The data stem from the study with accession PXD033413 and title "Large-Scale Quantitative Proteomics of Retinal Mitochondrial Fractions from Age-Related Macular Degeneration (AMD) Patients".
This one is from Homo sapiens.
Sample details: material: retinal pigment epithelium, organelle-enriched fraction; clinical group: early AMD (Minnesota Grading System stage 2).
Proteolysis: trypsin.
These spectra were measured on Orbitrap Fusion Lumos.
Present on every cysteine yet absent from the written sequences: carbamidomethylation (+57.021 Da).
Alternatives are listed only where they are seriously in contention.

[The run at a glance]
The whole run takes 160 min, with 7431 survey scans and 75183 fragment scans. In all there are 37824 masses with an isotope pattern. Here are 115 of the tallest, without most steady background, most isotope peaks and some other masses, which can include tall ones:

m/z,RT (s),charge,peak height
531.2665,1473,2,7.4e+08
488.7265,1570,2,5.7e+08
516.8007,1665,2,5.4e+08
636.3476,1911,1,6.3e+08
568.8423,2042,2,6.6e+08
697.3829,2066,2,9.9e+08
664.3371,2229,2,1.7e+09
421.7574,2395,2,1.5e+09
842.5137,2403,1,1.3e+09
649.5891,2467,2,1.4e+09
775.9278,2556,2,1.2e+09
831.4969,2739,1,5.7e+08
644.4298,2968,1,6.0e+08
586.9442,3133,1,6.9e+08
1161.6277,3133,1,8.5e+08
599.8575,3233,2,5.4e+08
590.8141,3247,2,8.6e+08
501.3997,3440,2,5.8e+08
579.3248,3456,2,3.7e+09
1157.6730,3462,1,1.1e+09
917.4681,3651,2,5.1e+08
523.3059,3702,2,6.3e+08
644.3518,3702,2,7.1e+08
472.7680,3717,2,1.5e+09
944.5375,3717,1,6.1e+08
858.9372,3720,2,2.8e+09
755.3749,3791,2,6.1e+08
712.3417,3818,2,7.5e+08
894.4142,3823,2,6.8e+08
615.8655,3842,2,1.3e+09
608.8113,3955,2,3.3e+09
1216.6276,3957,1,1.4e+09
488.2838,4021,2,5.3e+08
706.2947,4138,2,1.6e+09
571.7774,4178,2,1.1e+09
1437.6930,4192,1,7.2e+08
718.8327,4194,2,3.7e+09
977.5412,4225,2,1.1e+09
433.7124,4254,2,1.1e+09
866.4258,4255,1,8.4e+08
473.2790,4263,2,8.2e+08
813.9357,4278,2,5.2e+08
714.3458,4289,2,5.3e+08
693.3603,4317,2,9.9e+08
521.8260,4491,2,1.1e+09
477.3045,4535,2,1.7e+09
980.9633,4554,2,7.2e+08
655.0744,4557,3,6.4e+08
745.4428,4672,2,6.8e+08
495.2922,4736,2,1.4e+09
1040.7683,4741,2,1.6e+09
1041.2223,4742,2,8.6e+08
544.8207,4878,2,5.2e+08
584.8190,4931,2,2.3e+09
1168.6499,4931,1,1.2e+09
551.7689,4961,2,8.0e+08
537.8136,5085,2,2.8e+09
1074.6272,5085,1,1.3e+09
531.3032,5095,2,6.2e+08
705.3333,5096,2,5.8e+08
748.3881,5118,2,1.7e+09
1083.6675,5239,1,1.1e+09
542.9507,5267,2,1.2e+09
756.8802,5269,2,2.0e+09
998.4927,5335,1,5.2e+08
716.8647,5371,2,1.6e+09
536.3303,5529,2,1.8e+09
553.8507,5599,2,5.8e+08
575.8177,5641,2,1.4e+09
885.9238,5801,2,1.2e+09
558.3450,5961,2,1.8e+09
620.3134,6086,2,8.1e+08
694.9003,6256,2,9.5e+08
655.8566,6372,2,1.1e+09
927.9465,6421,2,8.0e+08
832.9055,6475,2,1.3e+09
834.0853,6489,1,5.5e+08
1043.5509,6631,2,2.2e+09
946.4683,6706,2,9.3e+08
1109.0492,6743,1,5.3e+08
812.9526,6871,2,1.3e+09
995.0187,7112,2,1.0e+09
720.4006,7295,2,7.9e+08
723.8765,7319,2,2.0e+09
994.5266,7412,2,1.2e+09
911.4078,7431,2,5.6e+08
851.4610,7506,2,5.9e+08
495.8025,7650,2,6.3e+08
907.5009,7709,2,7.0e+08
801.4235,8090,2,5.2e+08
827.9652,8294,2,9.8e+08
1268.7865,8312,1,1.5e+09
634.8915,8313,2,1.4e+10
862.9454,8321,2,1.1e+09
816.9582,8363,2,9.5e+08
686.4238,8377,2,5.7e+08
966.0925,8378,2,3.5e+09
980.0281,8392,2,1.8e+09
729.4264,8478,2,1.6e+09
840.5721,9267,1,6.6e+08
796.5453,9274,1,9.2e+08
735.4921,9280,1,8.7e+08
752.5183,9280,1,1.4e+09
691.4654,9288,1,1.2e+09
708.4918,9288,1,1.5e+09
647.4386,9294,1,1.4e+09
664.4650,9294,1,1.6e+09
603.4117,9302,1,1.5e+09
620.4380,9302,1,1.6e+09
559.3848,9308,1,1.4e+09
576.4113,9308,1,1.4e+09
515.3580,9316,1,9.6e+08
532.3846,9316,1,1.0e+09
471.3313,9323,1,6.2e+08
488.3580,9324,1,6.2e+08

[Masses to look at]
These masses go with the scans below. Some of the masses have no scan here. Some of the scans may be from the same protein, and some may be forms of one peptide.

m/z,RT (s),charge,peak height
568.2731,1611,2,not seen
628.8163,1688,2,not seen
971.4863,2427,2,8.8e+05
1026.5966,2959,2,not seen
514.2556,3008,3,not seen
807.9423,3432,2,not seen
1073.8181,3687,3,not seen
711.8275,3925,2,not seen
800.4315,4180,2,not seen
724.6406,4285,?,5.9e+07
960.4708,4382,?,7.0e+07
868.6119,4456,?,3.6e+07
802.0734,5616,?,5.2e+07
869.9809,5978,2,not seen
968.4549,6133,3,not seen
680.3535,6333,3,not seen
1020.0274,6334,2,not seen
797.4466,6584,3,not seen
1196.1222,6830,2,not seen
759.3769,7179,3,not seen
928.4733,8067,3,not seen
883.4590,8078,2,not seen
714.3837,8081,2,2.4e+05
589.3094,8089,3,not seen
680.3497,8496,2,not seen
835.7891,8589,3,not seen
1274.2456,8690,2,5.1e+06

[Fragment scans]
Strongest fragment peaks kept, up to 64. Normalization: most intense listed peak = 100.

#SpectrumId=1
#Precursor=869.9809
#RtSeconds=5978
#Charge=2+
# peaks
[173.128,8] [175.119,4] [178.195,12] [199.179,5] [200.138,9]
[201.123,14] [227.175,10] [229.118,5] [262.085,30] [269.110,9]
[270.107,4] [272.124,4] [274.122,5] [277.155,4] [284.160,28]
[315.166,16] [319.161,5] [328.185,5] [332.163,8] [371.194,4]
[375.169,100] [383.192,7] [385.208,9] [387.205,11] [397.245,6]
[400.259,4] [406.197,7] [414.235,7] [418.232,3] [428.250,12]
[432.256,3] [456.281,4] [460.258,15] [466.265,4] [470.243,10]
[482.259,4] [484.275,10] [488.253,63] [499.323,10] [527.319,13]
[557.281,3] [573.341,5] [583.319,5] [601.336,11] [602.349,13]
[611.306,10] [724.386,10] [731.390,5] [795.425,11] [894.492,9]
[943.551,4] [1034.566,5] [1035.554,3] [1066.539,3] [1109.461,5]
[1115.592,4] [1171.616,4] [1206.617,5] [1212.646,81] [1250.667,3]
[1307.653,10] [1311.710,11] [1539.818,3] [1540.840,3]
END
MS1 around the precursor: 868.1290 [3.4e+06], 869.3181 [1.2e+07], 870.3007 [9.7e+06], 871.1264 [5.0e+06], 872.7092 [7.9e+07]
Top hit: AKDIVPGDIVEIAVGDK (very high)
Identified fragments:
ion	m/z
b2	200.138
int(PGD)	270.107
int(VGD)	272.124
b3	315.166
y3	319.161
int(DIV)	328.185
int(PGDI)	383.192
int(GDIV)	385.208
y4	418.232
b4	428.250
int(KDIV)	456.281
int(PGDIV)	482.259
a5	499.323
b5	527.319
y6	602.349
int(PGDIVE)	611.306
y7	731.390
y9	943.551
y11	1115.592
y12	1212.646
y13	1311.710
y15	1539.818
Likely interfering peptide: TVMVTGDSMLTAVSVAR (2+), giving y1 175.119, b2 201.123, b3 332.163, y4 432.256, y10 1034.566, y12 1206.617, y13 1307.653

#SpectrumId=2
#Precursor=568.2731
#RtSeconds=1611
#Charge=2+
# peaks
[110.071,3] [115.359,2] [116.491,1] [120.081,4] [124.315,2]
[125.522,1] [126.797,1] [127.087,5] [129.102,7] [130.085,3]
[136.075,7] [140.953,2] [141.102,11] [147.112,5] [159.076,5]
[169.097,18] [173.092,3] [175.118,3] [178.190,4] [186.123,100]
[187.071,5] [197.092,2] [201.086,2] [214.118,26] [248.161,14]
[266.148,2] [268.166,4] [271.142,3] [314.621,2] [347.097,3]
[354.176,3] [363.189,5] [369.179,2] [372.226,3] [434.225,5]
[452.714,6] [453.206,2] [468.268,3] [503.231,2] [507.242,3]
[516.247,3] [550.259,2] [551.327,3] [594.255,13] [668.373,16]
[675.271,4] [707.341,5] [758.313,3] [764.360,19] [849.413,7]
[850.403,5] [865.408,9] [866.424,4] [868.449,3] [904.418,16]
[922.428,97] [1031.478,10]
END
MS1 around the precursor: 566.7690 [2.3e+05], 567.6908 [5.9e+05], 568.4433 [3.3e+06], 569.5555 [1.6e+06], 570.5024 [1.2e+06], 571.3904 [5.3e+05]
Top hit: NVGTGLCADTK (very high)
Identified fragments:
ion	m/z
y1-H2O	129.102
y1-NH3	130.085
y1	147.112
int(GT)	159.076
a2	186.123
int(AD)	187.071
b2-NH3	197.092
b2	214.118
y2	248.161
b3	271.142
y6 2+	354.176
y3	363.189
y4	434.225
y9-H2O 2+	452.714
y9-NH3 2+	453.206
y5	594.255
y6	707.341
y7	764.360
y8	865.408
y9-H2O	904.418
y9	922.428

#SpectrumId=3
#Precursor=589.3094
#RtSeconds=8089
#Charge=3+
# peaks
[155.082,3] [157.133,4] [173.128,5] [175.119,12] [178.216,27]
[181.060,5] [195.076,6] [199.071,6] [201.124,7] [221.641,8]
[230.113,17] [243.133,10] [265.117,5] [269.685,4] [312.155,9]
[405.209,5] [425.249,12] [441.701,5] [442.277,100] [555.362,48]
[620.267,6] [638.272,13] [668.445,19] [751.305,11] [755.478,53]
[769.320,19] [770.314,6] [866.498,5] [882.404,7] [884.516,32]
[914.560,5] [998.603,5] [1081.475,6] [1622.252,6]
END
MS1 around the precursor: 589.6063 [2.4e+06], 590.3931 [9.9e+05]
Top hit: TQYSSAMLESLLPGIR (very high)
Identified fragments:
ion	m/z
int(PG)	155.082
int(SL-CO)	173.128
y1	175.119
int(SL)	201.124
y4 2+	221.641
b2	230.113
int(LE)	243.133
y4-NH3	425.249
y4	442.277
y5	555.362
b6-H2O	620.267
b6	638.272
y6	668.445
b7-H2O	751.305
y7	755.478
b7	769.320
y8-H2O	866.498
b8	882.404
y8	884.516

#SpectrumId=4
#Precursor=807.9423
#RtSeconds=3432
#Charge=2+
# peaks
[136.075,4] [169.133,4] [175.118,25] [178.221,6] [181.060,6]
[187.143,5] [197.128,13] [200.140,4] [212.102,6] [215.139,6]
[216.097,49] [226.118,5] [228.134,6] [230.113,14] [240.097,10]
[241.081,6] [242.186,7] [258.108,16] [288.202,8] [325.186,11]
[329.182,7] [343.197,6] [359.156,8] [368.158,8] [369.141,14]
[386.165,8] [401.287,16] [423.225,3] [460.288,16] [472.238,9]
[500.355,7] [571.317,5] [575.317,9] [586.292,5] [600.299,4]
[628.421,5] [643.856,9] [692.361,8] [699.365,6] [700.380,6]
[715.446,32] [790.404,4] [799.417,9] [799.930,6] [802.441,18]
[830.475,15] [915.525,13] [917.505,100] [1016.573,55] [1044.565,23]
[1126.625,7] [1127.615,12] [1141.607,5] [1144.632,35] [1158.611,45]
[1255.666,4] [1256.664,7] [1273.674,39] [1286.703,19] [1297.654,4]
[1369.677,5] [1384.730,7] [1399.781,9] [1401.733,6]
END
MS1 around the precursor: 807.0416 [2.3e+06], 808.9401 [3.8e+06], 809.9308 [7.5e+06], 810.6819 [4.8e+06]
Top hit: SQIKNEINIDTLAR (very high)
Identified fragments:
ion	m/z
y1	175.118
b2	216.097
b3	329.182
y4	460.288
b5	571.317
y5	575.317
y11 2+	643.856
y7	802.441
y8	915.525
y9	1044.565
y10	1158.611
y11	1286.703
y12	1399.781
Likely interfering peptide: LTQEQVSDSQVLIR (2+), giving b2 215.139, y2 288.202, b3 343.197, y3 401.287, b4 472.238, y4 500.355, b5 600.299, b6 699.365, y6 715.446, y7 830.475, y8 917.505, y9 1016.573, y10 1144.632, y11 1273.674, y12 1401.733

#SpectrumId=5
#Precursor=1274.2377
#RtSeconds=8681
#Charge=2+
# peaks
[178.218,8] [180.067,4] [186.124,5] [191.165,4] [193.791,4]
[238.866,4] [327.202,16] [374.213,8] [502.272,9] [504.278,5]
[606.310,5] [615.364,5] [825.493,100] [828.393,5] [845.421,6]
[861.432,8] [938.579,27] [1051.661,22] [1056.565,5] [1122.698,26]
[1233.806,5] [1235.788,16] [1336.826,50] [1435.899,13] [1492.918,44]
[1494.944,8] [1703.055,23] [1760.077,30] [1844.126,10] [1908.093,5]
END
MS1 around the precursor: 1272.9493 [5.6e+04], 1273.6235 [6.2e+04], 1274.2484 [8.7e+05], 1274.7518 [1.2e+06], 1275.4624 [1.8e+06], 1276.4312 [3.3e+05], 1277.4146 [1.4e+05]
Top hit: VLNVNTM(ox)GPIGVTLALLPLLQQAR (very high)
Identified fragments:
ion	m/z
b3	327.202
y3	374.213
y4	502.272
y7	825.493
b8-NH3	828.393
b8	845.421
y8	938.579
y9	1051.661
y10	1122.698
y11	1235.788
y12	1336.826
y13	1435.899
y14	1492.918
y16	1703.055
y17	1760.077

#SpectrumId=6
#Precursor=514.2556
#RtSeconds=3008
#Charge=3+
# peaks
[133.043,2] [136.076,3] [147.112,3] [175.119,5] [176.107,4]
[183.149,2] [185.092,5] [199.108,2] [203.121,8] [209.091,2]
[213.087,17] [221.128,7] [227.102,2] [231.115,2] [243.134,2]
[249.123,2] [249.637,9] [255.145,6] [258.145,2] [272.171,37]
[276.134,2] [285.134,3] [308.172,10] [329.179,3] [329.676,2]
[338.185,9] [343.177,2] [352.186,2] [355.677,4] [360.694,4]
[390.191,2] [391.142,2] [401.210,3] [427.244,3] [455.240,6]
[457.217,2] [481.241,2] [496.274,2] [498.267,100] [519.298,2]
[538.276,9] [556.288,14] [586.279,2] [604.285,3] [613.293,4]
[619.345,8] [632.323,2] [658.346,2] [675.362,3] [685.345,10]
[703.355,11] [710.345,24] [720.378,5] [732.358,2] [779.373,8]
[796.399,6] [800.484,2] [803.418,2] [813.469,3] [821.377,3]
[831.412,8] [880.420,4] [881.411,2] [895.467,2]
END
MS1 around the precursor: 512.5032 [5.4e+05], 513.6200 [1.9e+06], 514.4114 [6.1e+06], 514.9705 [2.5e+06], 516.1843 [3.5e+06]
Top hit: VAHFTFQPDPEPR (very high)
Identified fragments:
ion	m/z
y1	175.119
int(PD-CO)	185.092
int(PE-CO)	199.108
int(PE-H2O)	209.091
int(PD)	213.087
int(FT-CO)	221.128
int(PE)	227.102
int(FT)	249.123
y4 2+	249.637
y2-NH3	255.145
y2	272.171
int(FQ)	276.134
int(HF)	285.134
b3	308.172
b6-H2O 2+	343.177
y6 2+	355.677
y3	401.210
a4	427.244
b4	455.240
int(AHFT)	457.217
y4-NH3	481.241
y4	498.267
b5-H2O	538.276
b5	556.288
y5	613.293
a6	675.362
b6-H2O	685.345
b6	703.355
y6	710.345
a7	803.418
y7-NH3	821.377
b7	831.412

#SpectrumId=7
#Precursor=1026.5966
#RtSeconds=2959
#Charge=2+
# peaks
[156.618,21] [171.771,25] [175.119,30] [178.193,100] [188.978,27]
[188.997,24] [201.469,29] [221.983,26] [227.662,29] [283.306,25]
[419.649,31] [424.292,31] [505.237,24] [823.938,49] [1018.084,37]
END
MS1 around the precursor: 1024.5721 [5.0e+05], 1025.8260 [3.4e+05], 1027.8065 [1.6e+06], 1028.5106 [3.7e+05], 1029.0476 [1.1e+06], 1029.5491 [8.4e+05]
Top hit: KPVVPGHVLVCPLRPVER (low)
Identified fragments:
ion	m/z
y1	175.119
b4	424.292
prec-NH3 2+	1018.084

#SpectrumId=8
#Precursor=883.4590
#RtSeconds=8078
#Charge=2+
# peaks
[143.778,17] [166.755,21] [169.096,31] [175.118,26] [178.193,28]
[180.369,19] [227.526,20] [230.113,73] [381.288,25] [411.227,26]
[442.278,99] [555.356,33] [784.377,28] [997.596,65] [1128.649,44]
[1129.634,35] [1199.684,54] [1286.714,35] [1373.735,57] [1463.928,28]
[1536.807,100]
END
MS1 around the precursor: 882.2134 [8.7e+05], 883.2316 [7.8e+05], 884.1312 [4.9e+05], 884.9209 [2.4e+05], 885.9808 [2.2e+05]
Same neutral mass as scan 3, in a different charge state and at about the same time. Shared peaks include scan 3's b2, y1, y4 and y5.
Top hit: TQYSSAMLESLLPGIR (very high)
Identified fragments:
ion	m/z
y1	175.118
b2	230.113
y4	442.278
y5	555.356
y9	997.596
y10	1128.649
y11	1199.684
y12	1286.714
y13	1373.735
y14	1536.807

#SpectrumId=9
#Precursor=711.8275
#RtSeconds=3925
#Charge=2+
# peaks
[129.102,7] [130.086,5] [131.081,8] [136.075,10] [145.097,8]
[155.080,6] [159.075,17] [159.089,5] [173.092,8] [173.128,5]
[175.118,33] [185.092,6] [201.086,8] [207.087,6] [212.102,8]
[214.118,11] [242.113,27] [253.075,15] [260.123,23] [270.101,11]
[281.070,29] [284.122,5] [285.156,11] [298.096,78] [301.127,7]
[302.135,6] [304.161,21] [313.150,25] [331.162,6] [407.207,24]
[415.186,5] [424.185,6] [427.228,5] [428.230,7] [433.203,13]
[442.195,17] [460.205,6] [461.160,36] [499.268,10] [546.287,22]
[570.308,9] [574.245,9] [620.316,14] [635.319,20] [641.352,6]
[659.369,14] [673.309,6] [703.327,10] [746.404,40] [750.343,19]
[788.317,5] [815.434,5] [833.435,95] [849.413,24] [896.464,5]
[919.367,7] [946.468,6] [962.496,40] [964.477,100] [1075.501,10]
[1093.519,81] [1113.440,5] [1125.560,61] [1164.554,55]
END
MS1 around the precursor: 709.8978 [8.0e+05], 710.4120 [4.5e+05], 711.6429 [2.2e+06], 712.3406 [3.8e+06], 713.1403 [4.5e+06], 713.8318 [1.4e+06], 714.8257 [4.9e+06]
Top hit: CHYLVDLDTMR (very high)
Identified fragments:
ion	m/z
imm. Y	136.075
y1	175.118
a2	270.101
b2	298.096
y3	407.207
b3	461.160
b4	574.245
y5	635.319
b5	673.309
y6	750.343
y7	849.413
y8	962.496
y9	1125.560
Likely interfering peptide: TGTAEMSSILEER (2+), giving b2 159.075, b3 260.123, y2 304.161, b4 331.162, y3 433.203, b5 460.205, y4 546.287, y5 659.369, y6 746.404, y7 833.435, y8 964.477, y9 1093.519, y10 1164.554

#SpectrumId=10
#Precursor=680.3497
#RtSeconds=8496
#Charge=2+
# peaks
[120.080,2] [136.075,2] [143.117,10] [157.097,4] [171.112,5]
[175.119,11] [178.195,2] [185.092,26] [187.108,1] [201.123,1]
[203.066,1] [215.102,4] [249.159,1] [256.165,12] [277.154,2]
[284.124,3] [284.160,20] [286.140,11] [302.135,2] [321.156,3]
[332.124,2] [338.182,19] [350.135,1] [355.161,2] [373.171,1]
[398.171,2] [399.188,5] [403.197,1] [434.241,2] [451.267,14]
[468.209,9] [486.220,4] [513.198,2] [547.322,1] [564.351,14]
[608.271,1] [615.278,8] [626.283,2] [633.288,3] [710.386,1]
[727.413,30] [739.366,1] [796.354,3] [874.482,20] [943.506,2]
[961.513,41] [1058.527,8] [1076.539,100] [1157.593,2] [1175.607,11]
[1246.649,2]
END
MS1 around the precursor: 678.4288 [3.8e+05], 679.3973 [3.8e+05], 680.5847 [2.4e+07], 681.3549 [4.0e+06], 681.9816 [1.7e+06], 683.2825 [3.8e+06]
Top hit: (ac)-AAVDSFYLLYR (very high)
Identified fragments:
ion	m/z
imm. F	120.080
imm. Y	136.075
int(AV-CO)	143.117
a2	157.097
int(AV)	171.112
y1	175.119
b2	185.092
int(VD-CO)	187.108
int(DS)	203.066
int(VD)	215.102
int(YL-CO)	249.159
a3	256.165
int(YL)	277.154
int(VDS-H2O)	284.124
b3	284.160
int(AVD)	286.140
int(VDS)	302.135
y2-NH3	321.156
int(DSF-H2O)	332.124
y2	338.182
int(DSF)	350.135
int(AVDS)	373.171
int(SFY)	398.171
b4	399.188
y3-NH3	434.241
y3	451.267
b5-H2O	468.209
b5	486.220
int(DSFY)	513.198
y4-NH3	547.322
y4	564.351
b6-H2O	615.278
b6	633.288
y5-NH3	710.386
y5	727.413
b7	796.354
y6	874.482
y7-H2O	943.506
y7	961.513
y8-H2O	1058.527
y8	1076.539
y9-H2O	1157.593
y9	1175.607
y10	1246.649

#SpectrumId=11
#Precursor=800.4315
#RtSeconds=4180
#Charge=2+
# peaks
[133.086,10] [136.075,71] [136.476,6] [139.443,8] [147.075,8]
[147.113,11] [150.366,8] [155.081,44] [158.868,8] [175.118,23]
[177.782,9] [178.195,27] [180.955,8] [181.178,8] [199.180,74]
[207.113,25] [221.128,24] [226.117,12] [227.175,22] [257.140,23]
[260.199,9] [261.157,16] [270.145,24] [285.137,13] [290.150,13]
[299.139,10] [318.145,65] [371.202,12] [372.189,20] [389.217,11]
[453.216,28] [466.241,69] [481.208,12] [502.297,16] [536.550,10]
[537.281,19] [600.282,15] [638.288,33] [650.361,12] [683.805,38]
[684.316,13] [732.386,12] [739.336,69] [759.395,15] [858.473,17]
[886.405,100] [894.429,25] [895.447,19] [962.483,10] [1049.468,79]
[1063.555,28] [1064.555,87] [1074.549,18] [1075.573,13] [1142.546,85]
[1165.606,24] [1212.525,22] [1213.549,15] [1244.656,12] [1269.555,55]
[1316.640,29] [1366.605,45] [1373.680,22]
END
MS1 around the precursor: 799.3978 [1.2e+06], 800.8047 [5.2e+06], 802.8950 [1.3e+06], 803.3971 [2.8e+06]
Top hit: IIEGTEVVQEIQNK (high)
Identified fragments:
ion	m/z
y1	147.113
a2	199.180
b2	227.175
y2	261.157
y3-H2O	371.202
y3-NH3	372.189
y3	389.217
y4	502.297
y6	759.395
y7	858.473
y11	1244.656
y12	1373.680
Likely interfering peptide: AYPGYYFTGDGAYR (2+), giving y1 175.118, y4 466.241, y6 638.288, y7 739.336, y8 886.405, y9 1049.468, y10 1212.525, y11 1269.555, y12 1366.605

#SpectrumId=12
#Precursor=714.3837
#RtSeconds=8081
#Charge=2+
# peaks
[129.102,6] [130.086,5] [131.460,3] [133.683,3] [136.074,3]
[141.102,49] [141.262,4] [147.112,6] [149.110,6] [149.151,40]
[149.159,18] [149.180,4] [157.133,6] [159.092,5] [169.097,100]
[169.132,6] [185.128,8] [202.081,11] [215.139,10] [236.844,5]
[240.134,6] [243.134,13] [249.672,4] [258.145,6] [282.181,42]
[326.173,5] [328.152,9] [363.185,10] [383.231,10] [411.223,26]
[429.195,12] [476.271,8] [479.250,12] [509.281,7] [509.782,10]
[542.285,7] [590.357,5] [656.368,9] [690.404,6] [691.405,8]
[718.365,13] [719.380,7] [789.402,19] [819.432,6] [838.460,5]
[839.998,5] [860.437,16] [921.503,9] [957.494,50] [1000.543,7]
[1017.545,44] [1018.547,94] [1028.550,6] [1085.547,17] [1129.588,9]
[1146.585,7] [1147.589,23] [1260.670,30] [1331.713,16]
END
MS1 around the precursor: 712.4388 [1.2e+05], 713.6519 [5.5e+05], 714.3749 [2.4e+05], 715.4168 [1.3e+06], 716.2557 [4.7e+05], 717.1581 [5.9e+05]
Top hit: PALEPTETLLSEK (very high)
Identified fragments:
ion	m/z
y1-H2O	129.102
y1-NH3	130.086
a2	141.102
y1	147.112
b2	169.097
y2-H2O	258.145
b3	282.181
int(EPT)	328.152
y3	363.185
a4	383.231
b4	411.223
int(PTET)	429.195
y4	476.271
y9 2+	509.281
int(PTETL)	542.285
y6	690.404
y9	1017.545
y10	1146.585

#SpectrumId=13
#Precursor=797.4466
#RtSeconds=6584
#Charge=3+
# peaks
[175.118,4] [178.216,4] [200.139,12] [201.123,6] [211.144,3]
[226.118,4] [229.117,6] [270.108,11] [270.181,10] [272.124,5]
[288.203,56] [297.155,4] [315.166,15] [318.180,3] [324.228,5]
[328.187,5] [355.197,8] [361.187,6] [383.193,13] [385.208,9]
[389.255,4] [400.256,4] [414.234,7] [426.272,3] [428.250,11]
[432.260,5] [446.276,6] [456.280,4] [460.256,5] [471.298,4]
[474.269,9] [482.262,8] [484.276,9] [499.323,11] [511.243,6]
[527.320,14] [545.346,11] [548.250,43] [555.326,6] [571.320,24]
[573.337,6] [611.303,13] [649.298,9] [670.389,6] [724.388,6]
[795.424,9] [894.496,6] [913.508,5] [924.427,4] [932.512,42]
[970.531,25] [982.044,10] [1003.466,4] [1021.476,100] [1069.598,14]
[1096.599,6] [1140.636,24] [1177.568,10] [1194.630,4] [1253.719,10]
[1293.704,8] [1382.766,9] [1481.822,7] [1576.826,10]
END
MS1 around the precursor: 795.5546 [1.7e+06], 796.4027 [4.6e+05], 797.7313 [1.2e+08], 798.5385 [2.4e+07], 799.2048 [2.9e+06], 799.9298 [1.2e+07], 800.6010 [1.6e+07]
Compared with scan 1, the neutral mass is about 651.37 Da heavier. Shared peaks include scan 1's b2, b3, b4 and b5. Moved by the same mass: scan 1's y3 to 970.531 (y9 here), y4 to 1069.598 (y10 here), y6 to 1253.719 (y12 here), y7 to 1382.766 (y13 here).
Top hit: AKDIVPGDIVEIAVGDKVPADIR (very high)
Identified fragments:
ion	m/z
y1	175.118
b2	200.139
int(DI-CO)	201.123
int(DI)	229.117
int(PGD)	270.108
int(VGD)	272.124
y2	288.203
b3-H2O	297.155
b3	315.166
int(DIV)	328.187
int(PGDI)	383.193
int(GDIV)	385.208
a4	400.256
b4	428.250
int(KDIV)	456.280
y4	474.269
int(PGDIV)	482.262
a5	499.323
b5	527.320
y5	571.320
int(PGDIVE)	611.303
y6	670.389
y8	913.508
y18 2+	932.512
y9	970.531
y19 2+	982.044
y10	1069.598
y11	1140.636
y12	1253.719
y13	1382.766
y14	1481.822
Likely interfering peptide: GVLFGVPGAFTPGCSK (2+), giving b3 270.181, y5 548.250, b6 573.337, y6 649.298, y9 924.427, y10 1021.476, y12 1177.568

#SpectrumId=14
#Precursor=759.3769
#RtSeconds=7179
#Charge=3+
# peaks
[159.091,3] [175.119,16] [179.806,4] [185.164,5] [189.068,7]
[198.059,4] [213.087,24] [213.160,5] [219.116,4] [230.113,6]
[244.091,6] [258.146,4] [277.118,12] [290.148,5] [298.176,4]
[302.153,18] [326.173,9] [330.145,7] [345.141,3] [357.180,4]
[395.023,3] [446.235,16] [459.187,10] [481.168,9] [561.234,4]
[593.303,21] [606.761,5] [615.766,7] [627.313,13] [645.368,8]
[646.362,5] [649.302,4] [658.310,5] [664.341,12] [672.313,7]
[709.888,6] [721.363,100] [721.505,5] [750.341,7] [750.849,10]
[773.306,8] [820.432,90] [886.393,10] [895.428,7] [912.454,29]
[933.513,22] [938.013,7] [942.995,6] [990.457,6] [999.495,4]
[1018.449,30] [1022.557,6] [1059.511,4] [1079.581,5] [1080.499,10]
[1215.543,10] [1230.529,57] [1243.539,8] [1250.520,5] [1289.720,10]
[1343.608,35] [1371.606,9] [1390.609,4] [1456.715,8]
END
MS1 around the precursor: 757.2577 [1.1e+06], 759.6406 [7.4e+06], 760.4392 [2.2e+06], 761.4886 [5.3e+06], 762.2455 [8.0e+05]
Top hit: no reliable match

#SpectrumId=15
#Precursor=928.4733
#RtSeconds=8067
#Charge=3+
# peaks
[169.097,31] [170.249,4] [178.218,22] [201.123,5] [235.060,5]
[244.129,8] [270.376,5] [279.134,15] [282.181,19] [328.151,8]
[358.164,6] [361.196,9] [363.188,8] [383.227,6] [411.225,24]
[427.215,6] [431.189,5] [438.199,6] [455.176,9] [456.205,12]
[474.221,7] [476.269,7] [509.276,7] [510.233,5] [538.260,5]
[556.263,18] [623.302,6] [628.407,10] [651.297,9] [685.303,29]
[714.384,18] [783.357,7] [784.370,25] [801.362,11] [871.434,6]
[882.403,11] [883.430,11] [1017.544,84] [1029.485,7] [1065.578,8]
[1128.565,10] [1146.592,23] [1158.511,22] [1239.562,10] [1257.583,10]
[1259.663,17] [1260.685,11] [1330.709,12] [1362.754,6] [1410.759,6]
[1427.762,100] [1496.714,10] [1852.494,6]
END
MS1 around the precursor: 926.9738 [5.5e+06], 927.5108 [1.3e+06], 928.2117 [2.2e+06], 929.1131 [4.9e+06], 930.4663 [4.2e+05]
Against scan 12, this peptide measures about 1355.65 Da heavier. Shared peaks include scan 12's y3, y4, y9, y9 2+ and y10.
Top hit: AATTEPTEVEEVVPALEPTETLLSEK (very high)
Identified fragments:
ion	m/z
int(PA)	169.097
int(LS)	201.123
b3	244.129
int(PAL)	282.181
int(TEP)	328.151
y3	363.188
int(PALE)	411.225
int(PTEV)	427.215
b5-H2O	456.205
b5	474.221
y4	476.269
y9 2+	509.276
int(PTEVE)	556.263
int(PTEVEE)	685.303
y13 2+	714.384
b8-H2O	783.357
b8	801.362
y9	1017.544
y10	1146.592
b11	1158.511
b12-H2O	1239.562
b12	1257.583
y11	1259.663
y12	1330.709
y13	1427.762

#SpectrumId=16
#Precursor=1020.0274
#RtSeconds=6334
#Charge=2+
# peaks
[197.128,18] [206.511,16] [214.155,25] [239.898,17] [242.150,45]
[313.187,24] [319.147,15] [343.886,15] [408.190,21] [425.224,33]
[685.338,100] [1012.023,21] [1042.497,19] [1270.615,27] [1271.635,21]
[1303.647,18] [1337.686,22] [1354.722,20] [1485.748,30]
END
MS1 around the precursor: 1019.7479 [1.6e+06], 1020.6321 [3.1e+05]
Top hit: QLALETIDINKDPYFMK (high)
Identified fragments:
ion	m/z
a2	214.155
b2	242.150
b3	313.187
int(PYF)	408.190
y3	425.224
y5	685.338
y8	1042.497
y10	1270.615
b12-NH3	1337.686
b12	1354.722

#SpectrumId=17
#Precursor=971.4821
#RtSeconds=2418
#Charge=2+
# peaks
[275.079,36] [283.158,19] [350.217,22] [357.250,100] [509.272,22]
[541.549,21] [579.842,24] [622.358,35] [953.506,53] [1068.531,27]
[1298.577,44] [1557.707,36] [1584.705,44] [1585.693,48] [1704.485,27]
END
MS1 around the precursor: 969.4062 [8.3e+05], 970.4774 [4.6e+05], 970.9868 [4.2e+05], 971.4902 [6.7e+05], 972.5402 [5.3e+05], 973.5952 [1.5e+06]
Top hit: none found

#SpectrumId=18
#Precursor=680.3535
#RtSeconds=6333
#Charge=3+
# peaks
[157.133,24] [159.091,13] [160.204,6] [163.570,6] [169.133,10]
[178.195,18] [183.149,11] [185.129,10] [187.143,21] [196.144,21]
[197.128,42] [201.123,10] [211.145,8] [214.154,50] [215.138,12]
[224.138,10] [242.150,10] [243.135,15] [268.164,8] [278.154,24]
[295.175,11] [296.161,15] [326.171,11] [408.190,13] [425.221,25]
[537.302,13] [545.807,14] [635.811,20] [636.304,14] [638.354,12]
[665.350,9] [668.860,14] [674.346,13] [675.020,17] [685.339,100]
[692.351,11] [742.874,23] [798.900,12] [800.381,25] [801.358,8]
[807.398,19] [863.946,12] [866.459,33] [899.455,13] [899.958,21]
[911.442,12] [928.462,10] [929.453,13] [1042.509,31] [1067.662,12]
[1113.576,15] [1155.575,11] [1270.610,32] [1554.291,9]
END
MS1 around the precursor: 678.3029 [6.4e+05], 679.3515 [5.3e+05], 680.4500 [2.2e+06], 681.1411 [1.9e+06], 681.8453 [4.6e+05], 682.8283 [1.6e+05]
The same neutral mass as scan 16, at another charge and at about the same time. Recurring here: scan 16's b2, y3, y5, y8 and y10.
Top hit: QLALETIDINKDPYFMK (very high)
Identified fragments:
ion	m/z
int(LA-CO)	157.133
int(LA)	185.129
int(TI-CO)	187.143
int(TI-H2O)	197.128
a2	214.154
int(TI)	215.138
b2-H2O	224.138
b2	242.150
int(LE)	243.135
y2	278.154
b3-H2O	295.175
b3-NH3	296.161
y3-NH3	408.190
y3	425.221
b5-H2O	537.302
y10 2+	635.811
b6-H2O	638.354
b12-H2O 2+	668.860
prec-H2O 3+	674.346
y5	685.339
y11 2+	692.351
y12 2+	742.874
y13-NH3 2+	798.900
y6	800.381
y13 2+	807.398
y14 2+	863.946
b8-H2O	866.459
y15 2+	899.455
y15 2+ M+1	899.958
y7-NH3	911.442
y7	928.462
y8	1042.509
y9	1155.575
y10	1270.610

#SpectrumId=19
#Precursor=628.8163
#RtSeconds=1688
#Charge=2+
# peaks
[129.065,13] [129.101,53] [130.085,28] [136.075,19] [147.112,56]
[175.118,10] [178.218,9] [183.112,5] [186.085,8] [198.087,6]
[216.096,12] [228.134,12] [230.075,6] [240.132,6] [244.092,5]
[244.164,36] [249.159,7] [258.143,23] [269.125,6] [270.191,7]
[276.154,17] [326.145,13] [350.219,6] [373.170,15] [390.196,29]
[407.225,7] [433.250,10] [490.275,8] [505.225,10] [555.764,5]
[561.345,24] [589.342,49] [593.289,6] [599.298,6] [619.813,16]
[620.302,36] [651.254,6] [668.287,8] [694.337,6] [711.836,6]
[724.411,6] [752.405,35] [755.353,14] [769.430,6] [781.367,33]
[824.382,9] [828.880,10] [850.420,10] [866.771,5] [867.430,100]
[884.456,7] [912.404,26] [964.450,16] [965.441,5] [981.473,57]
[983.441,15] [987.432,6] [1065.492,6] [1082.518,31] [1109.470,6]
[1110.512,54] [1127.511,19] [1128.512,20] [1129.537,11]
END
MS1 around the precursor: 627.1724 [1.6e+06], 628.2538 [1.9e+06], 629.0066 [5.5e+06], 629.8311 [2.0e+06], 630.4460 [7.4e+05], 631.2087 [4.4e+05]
Top hit: RLYGVYDNEK (very high)
Identified fragments:
ion	m/z
y1-H2O	129.101
y1-NH3	130.085
imm. Y	136.075
y1	147.112
int(NE-CO)	216.096
int(DN)	230.075
int(NE)	244.092
y2-H2O	258.143
b2	270.191
y2	276.154
y3-NH3	373.170
y3	390.196
b3	433.250
b4	490.275
y4	505.225
b9 2+	555.764
a5	561.345
b5	589.342
prec-H2O 2+	619.813
prec-NH3 2+	620.302
y5-NH3	651.254
y5	668.287
a6	724.411
b6	752.405
y7	824.382
b7	867.430
b8-NH3	964.450
b8	981.473
y8	987.432
y9-H2O	1082.518
b9	1110.512

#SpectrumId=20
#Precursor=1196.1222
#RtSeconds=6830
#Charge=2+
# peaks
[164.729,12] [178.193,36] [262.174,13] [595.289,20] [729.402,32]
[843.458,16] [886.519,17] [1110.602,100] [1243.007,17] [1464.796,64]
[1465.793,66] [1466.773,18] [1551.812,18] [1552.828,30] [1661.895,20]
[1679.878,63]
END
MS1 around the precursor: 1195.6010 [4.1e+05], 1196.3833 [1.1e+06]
Top hit: GGVGEAAAVGASPASVPGLNPTLGWR (low)
Identified fragments:
ion	m/z
b8-H2O	595.289
y6	729.402
y7	843.458
y10	1110.602
y14	1464.796
y14 M+1	1465.793
y15	1551.812
y15 M+1	1552.828
y17-H2O	1661.895
y17	1679.878

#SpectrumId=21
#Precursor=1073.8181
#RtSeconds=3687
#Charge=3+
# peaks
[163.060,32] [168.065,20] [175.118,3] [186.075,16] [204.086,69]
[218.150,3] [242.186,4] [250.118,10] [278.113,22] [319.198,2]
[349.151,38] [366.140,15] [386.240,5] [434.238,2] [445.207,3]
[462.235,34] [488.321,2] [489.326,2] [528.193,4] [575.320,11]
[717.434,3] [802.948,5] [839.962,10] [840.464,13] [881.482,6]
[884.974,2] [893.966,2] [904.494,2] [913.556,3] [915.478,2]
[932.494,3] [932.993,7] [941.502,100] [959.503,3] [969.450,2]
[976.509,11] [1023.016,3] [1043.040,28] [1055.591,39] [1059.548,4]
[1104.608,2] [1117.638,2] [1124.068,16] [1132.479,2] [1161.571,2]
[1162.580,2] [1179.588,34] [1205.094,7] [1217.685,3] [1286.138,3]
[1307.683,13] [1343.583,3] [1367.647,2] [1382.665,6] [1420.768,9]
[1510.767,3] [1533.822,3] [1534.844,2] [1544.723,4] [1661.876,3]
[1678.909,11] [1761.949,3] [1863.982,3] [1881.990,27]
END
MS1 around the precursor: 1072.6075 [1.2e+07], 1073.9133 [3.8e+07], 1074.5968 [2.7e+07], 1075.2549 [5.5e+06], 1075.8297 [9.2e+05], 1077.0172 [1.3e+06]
Top hit: not identified

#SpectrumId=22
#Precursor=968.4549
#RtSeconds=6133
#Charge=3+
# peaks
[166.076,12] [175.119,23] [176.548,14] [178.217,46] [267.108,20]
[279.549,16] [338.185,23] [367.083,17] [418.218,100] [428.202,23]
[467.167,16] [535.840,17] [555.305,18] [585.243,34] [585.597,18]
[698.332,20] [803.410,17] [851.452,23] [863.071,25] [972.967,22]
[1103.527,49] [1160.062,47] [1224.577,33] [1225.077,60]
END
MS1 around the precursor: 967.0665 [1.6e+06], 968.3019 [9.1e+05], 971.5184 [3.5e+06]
Top hit: GNFHEIFNLTENERPLAVCEN(deam)GWR (high)
Identified fragments:
ion	m/z
y1	175.119
int(HE)	267.108
y3	418.218
b5	585.243
b6	698.332
y16 2+	972.967
y18 2+	1103.527
y19 2+	1160.062
y20 2+	1224.577
y20 2+ M+1	1225.077

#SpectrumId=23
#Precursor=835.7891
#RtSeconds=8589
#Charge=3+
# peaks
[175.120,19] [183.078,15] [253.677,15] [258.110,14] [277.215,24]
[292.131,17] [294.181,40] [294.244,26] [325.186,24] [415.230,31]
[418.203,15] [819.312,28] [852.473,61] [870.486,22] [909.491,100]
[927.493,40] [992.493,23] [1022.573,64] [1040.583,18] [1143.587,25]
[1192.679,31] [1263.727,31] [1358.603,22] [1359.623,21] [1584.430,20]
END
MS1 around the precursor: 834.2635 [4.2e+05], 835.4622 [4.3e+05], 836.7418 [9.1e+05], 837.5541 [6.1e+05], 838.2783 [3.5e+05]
Top hit: no reliable match

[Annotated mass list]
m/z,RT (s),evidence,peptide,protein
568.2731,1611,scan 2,NVGTGLCADTK,GALNT10
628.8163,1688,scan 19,RLYGVYDNEK,PLD5
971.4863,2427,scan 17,unlabelled,-
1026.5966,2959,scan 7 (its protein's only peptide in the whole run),KPVVPGHVLVCPLRPVER (uncertain),"FHIT, if the peptide is right (rests on one peptide)"
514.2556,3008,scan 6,VAHFTFQPDPEPR,BCKDHB
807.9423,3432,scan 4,SQIKNEINIDTLAR,EMC1
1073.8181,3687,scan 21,unlabelled,-
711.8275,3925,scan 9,CHYLVDLDTMR,ALG9
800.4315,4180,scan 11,IIEGTEVVQEIQNK,PIK3R4
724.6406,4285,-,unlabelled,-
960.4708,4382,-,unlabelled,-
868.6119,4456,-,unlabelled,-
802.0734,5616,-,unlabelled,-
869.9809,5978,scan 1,AKDIVPGDIVEIAVGDK,ATP2A2
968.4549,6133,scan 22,GNFHEIFNLTENERPLAVCEN(deam)GWR,GRAMD4
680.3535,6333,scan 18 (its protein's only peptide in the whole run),QLALETIDINKDPYFMK,SF3A2 (rests on one peptide)
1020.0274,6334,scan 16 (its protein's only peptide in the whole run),QLALETIDINKDPYFMK,SF3A2 (rests on one peptide)
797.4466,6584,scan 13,AKDIVPGDIVEIAVGDKVPADIR,ATP2A2
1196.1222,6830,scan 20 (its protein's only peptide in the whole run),GGVGEAAAVGASPASVPGLNPTLGWR (uncertain),"ST7L, if the peptide is right (rests on one peptide)"
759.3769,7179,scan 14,unlabelled,-
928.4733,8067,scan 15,AATTEPTEVEEVVPALEPTETLLSEK,BCL2L13
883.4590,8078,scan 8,TQYSSAMLESLLPGIR,NPEPPS
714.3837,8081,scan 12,PALEPTETLLSEK,BCL2L13
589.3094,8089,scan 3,TQYSSAMLESLLPGIR,NPEPPS
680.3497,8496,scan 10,(ac)-AAVDSFYLLYR,HSDL1
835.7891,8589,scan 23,unlabelled,-
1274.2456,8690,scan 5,VLNVNTM(ox)GPIGVTLALLPLLQQAR,RDH5

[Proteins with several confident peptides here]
- Scans 1 and 13: 2 peptides of Sarcoplasmic/endoplasmic reticulum calcium ATPase 2 (ATP2A2, P16615). These scans cover residues 142-164 of its 1042 residues.
- Scans 12 and 15: 2 peptides of Bcl-2-like protein 13 (BCL2L13, Q9BXK5). These scans cover residues 387-412 of its 485 residues.